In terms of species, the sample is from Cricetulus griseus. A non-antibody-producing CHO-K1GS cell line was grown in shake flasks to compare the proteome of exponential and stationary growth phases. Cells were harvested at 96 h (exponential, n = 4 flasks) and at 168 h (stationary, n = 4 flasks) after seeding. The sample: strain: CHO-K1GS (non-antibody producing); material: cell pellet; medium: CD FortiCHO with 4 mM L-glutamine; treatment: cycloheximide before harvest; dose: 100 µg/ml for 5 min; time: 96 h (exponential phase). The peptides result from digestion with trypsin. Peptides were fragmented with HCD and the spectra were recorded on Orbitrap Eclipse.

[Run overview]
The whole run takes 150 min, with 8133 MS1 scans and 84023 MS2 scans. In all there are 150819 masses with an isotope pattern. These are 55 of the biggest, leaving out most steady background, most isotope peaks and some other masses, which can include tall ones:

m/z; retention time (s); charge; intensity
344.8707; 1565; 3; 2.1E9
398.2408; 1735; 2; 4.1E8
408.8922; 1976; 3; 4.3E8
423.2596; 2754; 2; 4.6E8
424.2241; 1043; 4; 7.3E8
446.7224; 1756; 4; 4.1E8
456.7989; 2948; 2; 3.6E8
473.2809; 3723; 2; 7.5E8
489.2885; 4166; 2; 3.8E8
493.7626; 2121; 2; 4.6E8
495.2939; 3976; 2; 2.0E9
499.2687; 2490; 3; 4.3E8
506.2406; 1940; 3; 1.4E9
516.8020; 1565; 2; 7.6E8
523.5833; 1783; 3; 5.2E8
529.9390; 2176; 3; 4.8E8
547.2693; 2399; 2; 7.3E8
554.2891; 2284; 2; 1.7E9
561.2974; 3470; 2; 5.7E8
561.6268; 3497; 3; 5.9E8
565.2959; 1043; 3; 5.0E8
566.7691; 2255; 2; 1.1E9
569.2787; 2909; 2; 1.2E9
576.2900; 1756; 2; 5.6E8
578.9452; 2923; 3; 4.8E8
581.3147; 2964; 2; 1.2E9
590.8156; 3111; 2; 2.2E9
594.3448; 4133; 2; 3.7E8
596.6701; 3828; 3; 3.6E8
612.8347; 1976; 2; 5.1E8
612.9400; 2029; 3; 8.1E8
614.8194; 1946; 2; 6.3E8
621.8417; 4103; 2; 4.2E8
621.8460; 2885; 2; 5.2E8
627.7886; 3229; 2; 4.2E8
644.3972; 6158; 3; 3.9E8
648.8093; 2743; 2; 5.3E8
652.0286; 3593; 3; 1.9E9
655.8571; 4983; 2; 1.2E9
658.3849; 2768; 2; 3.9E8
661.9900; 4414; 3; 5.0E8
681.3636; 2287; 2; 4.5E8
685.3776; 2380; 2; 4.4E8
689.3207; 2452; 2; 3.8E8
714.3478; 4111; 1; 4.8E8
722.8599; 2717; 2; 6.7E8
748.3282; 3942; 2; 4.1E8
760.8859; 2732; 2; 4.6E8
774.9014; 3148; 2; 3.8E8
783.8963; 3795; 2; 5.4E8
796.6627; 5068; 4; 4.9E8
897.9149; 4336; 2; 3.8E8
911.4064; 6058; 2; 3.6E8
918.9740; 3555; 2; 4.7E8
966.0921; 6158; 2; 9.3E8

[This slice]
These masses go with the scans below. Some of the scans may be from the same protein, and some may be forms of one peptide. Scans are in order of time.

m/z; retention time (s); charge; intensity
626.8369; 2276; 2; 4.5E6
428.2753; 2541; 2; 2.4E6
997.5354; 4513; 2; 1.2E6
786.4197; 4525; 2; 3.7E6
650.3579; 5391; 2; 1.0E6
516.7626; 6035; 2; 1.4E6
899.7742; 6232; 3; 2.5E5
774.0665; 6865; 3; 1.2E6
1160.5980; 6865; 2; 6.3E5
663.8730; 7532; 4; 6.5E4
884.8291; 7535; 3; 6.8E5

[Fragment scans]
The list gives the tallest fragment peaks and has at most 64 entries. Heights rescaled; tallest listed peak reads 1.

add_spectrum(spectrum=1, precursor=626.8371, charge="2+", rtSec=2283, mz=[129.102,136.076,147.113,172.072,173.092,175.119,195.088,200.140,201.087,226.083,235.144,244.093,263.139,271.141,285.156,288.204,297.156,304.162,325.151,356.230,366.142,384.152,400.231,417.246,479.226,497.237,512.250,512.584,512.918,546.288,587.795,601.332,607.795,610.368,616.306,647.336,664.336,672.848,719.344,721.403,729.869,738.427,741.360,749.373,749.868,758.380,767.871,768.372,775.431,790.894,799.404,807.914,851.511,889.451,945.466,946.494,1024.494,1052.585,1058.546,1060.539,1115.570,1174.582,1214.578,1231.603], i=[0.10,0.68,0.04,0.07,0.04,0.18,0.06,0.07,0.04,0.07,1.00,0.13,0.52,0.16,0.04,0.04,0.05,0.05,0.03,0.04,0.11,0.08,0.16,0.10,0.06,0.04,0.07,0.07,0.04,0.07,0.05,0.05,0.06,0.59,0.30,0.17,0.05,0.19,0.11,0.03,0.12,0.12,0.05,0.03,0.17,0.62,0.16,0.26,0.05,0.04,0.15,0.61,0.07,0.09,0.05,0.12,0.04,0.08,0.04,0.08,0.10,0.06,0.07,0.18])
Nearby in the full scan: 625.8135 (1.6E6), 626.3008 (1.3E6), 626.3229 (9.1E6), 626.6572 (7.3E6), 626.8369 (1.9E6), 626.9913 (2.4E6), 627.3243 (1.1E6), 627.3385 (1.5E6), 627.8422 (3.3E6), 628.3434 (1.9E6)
Putative peptide: EAGGSLQPLPQR, 99%
Source protein: Alanine--tRNA ligase (AARS, A0A8C2LLN4)
Fragment ions:
ion	m/z
y1	175.12
y3	400.23
y5	610.37
y6	738.43
y7	851.51
y10	1052.59
b2	201.09
y6-NH3	721.40
b5-H2O	384.15
b6-H2O	497.24
b11-H2O	1060.54
a2	173.09
Further peaks fit a co-eluting peptide: VYVGNLGNNGNKTELER/3 at m/z 626.32, with b2 263.14, y2 304.16, y3 417.25, y4 546.29, y5 647.34, y6 775.43, y8 946.49, y10 1174.58, y11 1231.60

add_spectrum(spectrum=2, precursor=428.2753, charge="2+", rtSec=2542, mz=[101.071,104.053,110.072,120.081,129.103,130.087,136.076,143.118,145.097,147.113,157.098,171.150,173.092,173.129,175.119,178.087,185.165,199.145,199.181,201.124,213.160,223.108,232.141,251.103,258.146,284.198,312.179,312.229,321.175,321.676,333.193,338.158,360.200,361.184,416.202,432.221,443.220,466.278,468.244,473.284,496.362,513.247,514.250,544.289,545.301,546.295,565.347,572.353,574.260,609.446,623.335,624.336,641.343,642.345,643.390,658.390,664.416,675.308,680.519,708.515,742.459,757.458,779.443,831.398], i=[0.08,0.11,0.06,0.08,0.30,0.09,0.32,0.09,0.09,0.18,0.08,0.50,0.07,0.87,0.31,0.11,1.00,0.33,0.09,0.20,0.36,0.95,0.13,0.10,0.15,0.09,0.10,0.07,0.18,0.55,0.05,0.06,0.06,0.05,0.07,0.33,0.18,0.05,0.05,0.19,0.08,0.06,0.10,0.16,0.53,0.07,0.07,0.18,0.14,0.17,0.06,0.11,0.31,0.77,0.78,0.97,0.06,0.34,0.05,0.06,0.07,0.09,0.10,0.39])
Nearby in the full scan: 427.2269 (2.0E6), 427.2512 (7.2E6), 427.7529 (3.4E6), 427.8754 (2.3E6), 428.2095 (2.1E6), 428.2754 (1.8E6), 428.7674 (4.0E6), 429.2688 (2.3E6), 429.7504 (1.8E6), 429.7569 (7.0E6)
Putative peptide: LVAVLQGR, 99%
Source protein: Alanine--tRNA ligase (AARS, A0A8C2LLN4)
Fragment ions:
ion	m/z
y1	175.12
y2	232.14
y3	360.20
y4	473.28
y5	572.35
y6	643.39
y7	742.46
b2	213.16
b3	284.20
a2	185.17
imm Q	101.07
Further peaks fit a co-eluting peptide: SYTVGVTMMHR/3 at m/z 427.88, with b2 251.10, y2 312.18, y3 443.22, y4 574.26, y5 675.31, y7 831.40

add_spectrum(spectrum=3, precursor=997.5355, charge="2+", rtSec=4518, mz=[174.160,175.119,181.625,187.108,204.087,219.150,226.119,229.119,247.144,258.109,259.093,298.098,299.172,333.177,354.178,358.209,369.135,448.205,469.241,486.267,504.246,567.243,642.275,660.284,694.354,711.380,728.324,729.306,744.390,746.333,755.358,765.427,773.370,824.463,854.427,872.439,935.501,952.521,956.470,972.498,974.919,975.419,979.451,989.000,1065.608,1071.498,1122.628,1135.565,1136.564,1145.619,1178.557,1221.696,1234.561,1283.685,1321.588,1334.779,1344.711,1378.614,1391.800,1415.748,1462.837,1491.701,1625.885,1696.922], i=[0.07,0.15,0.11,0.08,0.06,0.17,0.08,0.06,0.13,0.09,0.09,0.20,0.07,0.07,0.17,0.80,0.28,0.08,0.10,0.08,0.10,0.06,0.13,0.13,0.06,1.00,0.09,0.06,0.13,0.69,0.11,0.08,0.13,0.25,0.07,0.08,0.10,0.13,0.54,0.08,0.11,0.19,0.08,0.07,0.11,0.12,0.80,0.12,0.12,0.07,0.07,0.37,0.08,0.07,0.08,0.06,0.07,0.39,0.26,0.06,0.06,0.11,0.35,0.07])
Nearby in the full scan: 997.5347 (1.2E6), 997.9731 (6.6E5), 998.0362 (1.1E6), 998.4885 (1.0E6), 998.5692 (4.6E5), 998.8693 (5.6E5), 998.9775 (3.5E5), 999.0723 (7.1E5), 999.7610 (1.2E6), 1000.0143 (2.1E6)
Putative peptide: SVEESAGLVGLQLPQQPGGK, 99%
Source protein: Protein FMC1 homolog (Fmc1, A0A3L7IJ59)
Fragment ions:
ion	m/z
y4	358.21
y5	486.27
y7	711.38
y8	824.46
y9	952.52
y10	1065.61
y11	1122.63
y12	1221.70
y13	1334.78
y14	1391.80
y15	1462.84
b2	187.11
b7	660.28
b8	773.37
b9	872.44
b13	1283.69
y5-NH3	469.24
y7-NH3	694.35
y9-NH3	935.50
b7-H2O	642.28
b8-H2O	755.36
b9-H2O	854.43
int. PQ	226.12
int. VE	229.12
int. EE	259.09
int. GLQ	299.17
int. PQQ	354.18

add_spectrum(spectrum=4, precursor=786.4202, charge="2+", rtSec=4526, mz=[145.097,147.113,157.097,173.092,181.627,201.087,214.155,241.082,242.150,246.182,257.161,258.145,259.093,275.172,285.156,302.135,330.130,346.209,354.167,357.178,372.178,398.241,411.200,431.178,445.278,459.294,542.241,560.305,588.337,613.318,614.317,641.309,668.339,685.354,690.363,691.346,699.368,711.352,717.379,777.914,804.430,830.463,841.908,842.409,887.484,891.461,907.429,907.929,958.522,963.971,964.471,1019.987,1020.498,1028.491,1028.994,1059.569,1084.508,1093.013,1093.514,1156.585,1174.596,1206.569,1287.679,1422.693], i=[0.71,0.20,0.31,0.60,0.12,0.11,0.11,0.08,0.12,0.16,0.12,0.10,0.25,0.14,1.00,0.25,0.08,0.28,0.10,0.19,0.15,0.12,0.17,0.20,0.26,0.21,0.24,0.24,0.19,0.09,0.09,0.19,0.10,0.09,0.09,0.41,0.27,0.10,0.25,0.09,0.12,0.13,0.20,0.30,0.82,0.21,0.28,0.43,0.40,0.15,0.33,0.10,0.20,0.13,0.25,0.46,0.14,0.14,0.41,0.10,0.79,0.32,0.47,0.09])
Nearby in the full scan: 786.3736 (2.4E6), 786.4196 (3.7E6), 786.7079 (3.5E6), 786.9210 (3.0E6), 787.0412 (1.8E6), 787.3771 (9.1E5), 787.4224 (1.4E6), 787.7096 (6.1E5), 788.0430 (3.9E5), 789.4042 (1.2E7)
Putative peptide: GVQLDTAGLEELAQK, 99%
Source protein: Alanine--tRNA ligase (AARS, A0A8C2LLN4)
Fragment ions:
ion	m/z
y1	147.11
y2	275.17
y3	346.21
y4	459.29
y5	588.34
y6	717.38
y7	830.46
y8	887.48
y9	958.52
y10	1059.57
y11	1174.60
y12	1287.68
b2	157.10
b3	285.16
b4	398.24
b6	614.32
b7	685.35
y2-NH3	258.15
y6-H2O	699.37
y11-H2O	1156.59
a3	257.16
int. TA-CO	145.10
int. TA	173.09
int. QL-CO	214.16
int. EE-H2O	241.08
int. QL	242.15
int. EE	259.09
int. LEE-H2O	354.17
int. QLD	357.18
int. LEE	372.18

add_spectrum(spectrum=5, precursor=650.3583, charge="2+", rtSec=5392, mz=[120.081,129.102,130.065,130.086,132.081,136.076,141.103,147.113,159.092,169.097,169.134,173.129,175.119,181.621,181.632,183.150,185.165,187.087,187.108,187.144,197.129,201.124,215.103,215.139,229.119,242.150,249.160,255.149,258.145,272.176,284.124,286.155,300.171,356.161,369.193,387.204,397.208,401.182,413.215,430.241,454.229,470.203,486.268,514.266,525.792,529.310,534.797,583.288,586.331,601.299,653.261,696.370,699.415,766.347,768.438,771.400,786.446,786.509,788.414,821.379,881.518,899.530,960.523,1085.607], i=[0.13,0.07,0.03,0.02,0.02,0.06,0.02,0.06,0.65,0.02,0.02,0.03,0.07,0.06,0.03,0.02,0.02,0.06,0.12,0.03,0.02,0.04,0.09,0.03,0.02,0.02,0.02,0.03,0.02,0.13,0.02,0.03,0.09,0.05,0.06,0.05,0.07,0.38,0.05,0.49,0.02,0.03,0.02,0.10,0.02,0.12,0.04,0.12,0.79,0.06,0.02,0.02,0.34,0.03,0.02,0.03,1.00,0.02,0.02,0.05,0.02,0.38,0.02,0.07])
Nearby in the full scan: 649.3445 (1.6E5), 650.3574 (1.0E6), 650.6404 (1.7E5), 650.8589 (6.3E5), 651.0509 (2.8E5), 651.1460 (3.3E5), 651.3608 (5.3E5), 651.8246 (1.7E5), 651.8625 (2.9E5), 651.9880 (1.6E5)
Putative peptide: DVWLSLGVPASR, 99%
Source protein: Alanine--tRNA ligase (AARS, A0A8C2LLN4)
Fragment ions:
ion	m/z
y1	175.12
y4	430.24
y5	529.31
y6	586.33
y7	699.42
y8	786.45
y9	899.53
y10	1085.61
b2	215.10
b3	401.18
b4	514.27
b5	601.30
b7	771.40
y4-NH3	413.22
y8-H2O	768.44
y9-H2O	881.52
y10-NH3 2+	534.80
b5-H2O	583.29
b6-H2O	696.37
a2	187.11
a4	486.27
int. PA-CO	141.10
int. PA	169.10
int. VP-CO	169.13
int. LS-CO	173.13
int. VP	197.13
int. LS	201.12
int. SLG	258.15
int. WL-CO	272.18
int. VW	286.16
int. WL	300.17
int. WLS-H2O	369.19
int. WLS	387.20
imm W	159.09

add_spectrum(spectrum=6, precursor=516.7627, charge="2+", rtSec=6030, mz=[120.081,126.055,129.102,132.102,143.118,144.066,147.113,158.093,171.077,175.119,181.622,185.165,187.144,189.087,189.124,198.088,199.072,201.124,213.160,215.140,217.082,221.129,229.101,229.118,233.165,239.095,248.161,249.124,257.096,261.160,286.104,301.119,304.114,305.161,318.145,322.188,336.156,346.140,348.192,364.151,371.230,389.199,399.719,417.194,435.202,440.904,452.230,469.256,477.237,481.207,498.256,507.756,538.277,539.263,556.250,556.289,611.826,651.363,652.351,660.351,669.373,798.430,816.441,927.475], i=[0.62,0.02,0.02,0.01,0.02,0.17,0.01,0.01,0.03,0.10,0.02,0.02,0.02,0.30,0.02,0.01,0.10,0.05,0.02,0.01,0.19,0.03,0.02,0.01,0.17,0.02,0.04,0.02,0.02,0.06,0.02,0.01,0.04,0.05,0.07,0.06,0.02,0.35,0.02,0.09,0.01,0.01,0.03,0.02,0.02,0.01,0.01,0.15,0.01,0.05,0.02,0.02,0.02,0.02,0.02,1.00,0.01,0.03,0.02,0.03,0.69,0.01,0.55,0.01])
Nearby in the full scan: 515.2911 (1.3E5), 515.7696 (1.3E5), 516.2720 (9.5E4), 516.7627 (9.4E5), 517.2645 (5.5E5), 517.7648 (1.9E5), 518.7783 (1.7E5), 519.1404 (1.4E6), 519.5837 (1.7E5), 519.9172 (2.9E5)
Putative peptide: DTFLSFFR, 99%
Source protein: Alanine--tRNA ligase (AARS, A0A8C2LLN4)
Fragment ions:
ion	m/z
y1	175.12
y2	322.19
y3	469.26
y4	556.29
y5	669.37
y6	816.44
b2	217.08
b3	364.15
b4	477.24
y1-NH3	158.09
y2-NH3	305.16
y3-NH3	452.23
y4-H2O	538.28
y4-NH3	539.26
y5-H2O	651.36
y5-NH3	652.35
y6-H2O	798.43
y6-H2O 2+	399.72
b2-H2O	199.07
b3-H2O	346.14
a2	189.09
a3	336.16
p-H2O 2+	507.76
int. LS	201.12
int. TF-CO	221.13
int. FL-CO	233.17
int. TF	249.12
int. FL	261.16
int. FLS	348.19
imm F	120.08

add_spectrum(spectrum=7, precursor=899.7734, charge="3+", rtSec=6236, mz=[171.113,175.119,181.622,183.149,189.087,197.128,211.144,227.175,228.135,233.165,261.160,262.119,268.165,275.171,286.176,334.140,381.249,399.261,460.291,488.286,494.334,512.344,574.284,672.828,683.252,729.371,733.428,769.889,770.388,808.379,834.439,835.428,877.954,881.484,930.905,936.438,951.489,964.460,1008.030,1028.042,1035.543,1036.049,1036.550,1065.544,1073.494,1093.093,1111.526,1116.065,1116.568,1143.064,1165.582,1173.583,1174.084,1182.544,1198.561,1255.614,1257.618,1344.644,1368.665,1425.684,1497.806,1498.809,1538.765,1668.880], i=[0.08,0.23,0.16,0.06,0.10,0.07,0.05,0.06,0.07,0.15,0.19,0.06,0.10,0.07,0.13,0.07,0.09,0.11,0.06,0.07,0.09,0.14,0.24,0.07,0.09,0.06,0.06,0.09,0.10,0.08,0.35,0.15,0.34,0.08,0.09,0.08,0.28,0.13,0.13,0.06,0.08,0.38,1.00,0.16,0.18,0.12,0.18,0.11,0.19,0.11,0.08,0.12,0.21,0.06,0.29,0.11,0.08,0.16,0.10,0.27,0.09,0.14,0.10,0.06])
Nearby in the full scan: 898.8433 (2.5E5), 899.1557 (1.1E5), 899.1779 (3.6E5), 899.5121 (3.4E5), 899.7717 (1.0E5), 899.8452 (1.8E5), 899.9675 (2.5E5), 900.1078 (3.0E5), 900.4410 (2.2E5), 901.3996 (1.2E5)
Putative peptide: STYDTDLFSPLLSAIHQGC[Carbamidomethyl]GVRPY, 99%
Source protein: Alanine--tRNA ligase (AARS, A0A8C2LLN4)
Fragment ions:
ion	m/z
y7	808.38
y8	936.44
y9	1073.49
y11	1257.62
y12	1344.64
y12 2+	672.83
y13 2+	729.37
y15 2+	834.44
y16 2+	877.95
y17 2+	951.49
y18 2+	1008.03
y19 2+	1065.54
y20 2+	1116.07
y21 2+	1173.58
b2	189.09
b6	683.25
b3-H2O	334.14
y20 2+ 13C	1116.57
y21 2+ 13C	1174.08

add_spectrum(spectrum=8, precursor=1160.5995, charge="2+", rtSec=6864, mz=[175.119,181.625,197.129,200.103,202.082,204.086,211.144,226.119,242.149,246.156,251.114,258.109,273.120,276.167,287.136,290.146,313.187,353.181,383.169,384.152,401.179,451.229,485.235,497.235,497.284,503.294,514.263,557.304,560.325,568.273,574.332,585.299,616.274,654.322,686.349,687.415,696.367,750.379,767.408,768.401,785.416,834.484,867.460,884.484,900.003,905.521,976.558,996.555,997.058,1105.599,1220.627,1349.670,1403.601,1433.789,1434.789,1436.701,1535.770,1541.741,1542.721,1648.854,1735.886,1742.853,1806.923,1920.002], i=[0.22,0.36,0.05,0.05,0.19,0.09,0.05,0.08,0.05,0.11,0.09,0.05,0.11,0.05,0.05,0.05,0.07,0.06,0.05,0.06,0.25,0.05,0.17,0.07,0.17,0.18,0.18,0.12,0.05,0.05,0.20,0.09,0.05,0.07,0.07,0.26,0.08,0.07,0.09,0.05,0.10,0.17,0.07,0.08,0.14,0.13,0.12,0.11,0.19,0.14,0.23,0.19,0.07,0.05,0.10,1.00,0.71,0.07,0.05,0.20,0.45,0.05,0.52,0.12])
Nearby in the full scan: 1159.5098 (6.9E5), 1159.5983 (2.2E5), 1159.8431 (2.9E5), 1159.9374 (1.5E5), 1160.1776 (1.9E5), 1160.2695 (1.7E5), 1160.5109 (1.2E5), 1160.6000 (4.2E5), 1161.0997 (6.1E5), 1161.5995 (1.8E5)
Putative peptide: NSAQIASLVSEDEAAFLASLQR, 99%
Source protein: Alanine--tRNA ligase (AARS, A0A8C2LLN4)
Fragment ions:
ion	m/z
y1	175.12
y4	503.29
y5	574.33
y6	687.42
y7	834.48
y8	905.52
y9	976.56
y10	1105.60
y11	1220.63
y12	1349.67
y13	1436.70
y14	1535.77
y15	1648.85
y16	1735.89
y17	1806.92
y18	1920.00
b2	202.08
b3	273.12
b4	401.18
b5	514.26
b6	585.30
b8	785.42
b9	884.48
y5-NH3	557.30
b4-H2O	383.17
b4-NH3	384.15
b5-NH3	497.24
b6-NH3	568.27
b7-H2O	654.32
b8-H2O	767.41
b9-NH3	867.46
int. AQ	200.10
int. QI	242.15
int. SAQ	287.14
int. AQI	313.19

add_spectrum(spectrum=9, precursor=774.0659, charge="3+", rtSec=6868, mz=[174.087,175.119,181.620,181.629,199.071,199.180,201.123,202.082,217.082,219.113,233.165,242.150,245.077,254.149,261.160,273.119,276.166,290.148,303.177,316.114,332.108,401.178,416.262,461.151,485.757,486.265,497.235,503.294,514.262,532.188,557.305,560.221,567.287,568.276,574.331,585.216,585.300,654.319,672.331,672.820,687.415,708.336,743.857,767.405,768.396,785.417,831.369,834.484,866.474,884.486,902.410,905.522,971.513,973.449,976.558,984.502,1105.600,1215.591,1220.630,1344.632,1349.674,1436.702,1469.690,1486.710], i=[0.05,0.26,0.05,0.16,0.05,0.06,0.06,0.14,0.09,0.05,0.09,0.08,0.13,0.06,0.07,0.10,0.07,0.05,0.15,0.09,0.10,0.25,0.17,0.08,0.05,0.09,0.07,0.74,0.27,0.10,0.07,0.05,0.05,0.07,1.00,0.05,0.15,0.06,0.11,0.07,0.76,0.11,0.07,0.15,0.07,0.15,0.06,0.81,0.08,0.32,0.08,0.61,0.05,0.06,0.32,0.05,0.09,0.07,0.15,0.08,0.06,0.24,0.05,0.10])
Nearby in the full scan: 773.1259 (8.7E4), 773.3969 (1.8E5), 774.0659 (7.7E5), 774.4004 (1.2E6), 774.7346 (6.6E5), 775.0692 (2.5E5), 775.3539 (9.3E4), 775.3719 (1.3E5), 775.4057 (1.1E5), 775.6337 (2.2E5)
The same neutral mass as scan 8, in a different charge state and at about the same time. Shared peaks include scan 8's y6, y7, y8, y9, y10, y11, y12 and y13.
Putative peptide: NSAQIASLVSEDEAAFLASLQR, 99%
Source protein: Alanine--tRNA ligase (AARS, A0A8C2LLN4)
Fragment ions:
ion	m/z
y1	175.12
y2	303.18
y3	416.26
y4	503.29
y5	574.33
y6	687.42
y7	834.48
y8	905.52
y9	976.56
y10	1105.60
y11	1220.63
y12	1349.67
y13	1436.70
y14 2+	768.40
b2	202.08
b3	273.12
b4	401.18
b5	514.26
b6	585.30
b7	672.33
b8	785.42
b9	884.49
b10	971.51
b12	1215.59
b13	1344.63
b15	1486.71
y4-NH3	486.27
y5-NH3	557.31
b5-NH3	497.24
b6-H2O	567.29
b6-NH3	568.28
b7-H2O	654.32
b8-H2O	767.41
b9-H2O	866.47
b15-NH3	1469.69
a2	174.09
int. SE-H2O	199.07
int. SL	201.12
int. SE	217.08
int. AF	219.11
int. FL-CO	233.17
int. QI	242.15
int. ED	245.08
int. FL	261.16
int. AAF	290.15
int. DEA	316.11
int. SED	332.11
int. SEDE	461.15

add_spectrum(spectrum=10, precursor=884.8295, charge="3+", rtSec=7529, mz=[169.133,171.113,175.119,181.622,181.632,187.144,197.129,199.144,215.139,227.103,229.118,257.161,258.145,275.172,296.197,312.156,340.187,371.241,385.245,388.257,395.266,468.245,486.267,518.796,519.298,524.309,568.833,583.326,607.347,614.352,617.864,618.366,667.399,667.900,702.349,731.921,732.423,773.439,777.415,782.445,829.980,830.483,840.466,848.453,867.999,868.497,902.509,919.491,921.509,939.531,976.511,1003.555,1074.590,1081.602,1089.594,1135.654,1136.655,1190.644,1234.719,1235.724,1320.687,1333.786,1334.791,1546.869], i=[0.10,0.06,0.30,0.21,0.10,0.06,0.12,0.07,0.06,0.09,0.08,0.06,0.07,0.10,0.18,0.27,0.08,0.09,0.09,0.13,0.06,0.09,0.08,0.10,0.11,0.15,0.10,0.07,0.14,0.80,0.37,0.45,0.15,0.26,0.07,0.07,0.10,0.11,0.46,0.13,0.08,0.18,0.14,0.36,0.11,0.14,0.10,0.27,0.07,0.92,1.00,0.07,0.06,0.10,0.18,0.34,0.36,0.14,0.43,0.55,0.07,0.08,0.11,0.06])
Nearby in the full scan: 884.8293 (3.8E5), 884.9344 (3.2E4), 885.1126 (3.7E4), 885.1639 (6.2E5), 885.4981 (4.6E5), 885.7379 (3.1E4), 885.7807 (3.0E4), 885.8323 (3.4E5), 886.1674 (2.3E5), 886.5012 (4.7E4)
Putative peptide: APPGFLGSLVPVVVETLGAAYPELQK, 99%
Source protein: Alanine--tRNA ligase (AARS, A0A8C2LLN4)
Fragment ions:
ion	m/z
y2	275.17
y3	388.26
y5	614.35
y6	777.42
y7	848.45
y8	919.49
y9	976.51
y10	1089.59
y11	1190.64
b6	583.33
b9	840.47
b10	939.53
b12	1135.65
b13	1234.72
b14	1333.79
y2-H2O	257.16
y2-NH3	258.15
int. VP-CO	169.13
int. TL-CO	187.14
int. VP	197.13
int. VV	199.14
int. TL	215.14
int. PE	227.10
int. VE	229.12
int. VPV	296.20
int. PEL	340.19
int. VPVV	395.27
int. PELQ	468.25
int. PVVVE	524.31
b12 13C	1136.66
b13 13C	1235.72
b14 13C	1334.79
Further peaks fit a co-eluting peptide: GLLTPSTATLLLEAQAATGFLVDPVR/3 at m/z 885.50, with b2 171.11, y1 175.12, y3 371.24, b4 385.25, y4 486.27, y8 902.51, y9 1003.56, y10 1074.59

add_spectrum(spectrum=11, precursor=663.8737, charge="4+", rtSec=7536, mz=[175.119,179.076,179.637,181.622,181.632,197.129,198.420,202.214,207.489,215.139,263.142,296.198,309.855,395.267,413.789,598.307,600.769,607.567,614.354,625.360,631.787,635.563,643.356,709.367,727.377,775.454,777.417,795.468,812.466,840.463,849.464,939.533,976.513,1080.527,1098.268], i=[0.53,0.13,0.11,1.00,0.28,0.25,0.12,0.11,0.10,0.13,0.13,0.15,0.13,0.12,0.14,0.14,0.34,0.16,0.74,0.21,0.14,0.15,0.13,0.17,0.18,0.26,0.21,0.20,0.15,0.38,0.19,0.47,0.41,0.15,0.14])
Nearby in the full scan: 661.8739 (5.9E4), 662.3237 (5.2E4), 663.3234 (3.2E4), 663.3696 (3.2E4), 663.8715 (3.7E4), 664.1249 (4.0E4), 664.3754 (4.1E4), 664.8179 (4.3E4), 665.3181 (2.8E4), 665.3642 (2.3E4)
Same neutral mass as scan 10, at another charge and at about the same time. Recurring here: that scan's b9, b10, y5, y6 and y9.
Putative peptide: APPGFLGSLVPVVVETLGAAYPELQK, 60%
Source protein: Alanine--tRNA ligase (AARS, A0A8C2LLN4), if the peptide is right
Fragment ions:
ion	m/z
y5	614.35
y6	777.42
y9	976.51
b8	727.38
b9	840.46
b10	939.53
b8-H2O	709.37
a9	812.47
int. VPV	296.20
int. VPVV	395.27
int. PVVVET	625.36

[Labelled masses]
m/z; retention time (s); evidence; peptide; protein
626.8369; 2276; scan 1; EAGGSLQPLPQR; AARS
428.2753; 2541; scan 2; LVAVLQGR; AARS
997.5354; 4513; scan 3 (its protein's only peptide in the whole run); SVEESAGLVGLQLPQQPGGK; Fmc1 (rests on one peptide)
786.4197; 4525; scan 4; GVQLDTAGLEELAQK; AARS
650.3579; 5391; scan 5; DVWLSLGVPASR; AARS
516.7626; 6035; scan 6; DTFLSFFR; AARS
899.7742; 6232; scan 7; STYDTDLFSPLLSAIHQGC[Carbamidomethyl]GVRPY; AARS
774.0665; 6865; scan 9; NSAQIASLVSEDEAAFLASLQR; AARS
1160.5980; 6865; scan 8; NSAQIASLVSEDEAAFLASLQR; AARS
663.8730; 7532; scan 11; APPGFLGSLVPVVVETLGAAYPELQK (uncertain); AARS, if the peptide is right
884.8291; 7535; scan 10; APPGFLGSLVPVVVETLGAAYPELQK; AARS

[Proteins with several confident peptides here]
- Scans 1, 2, 4, 5, 6, 7, 8, 9 and 10: 8 peptides of Alanine--tRNA ligase (AARS, A0A8C2LLN4). These scans cover residues 39-46, 183-194, 246-257, 268-275, 277-300, 362-409 and 456-470 of its 980 residues. Scan 11 may belong here too.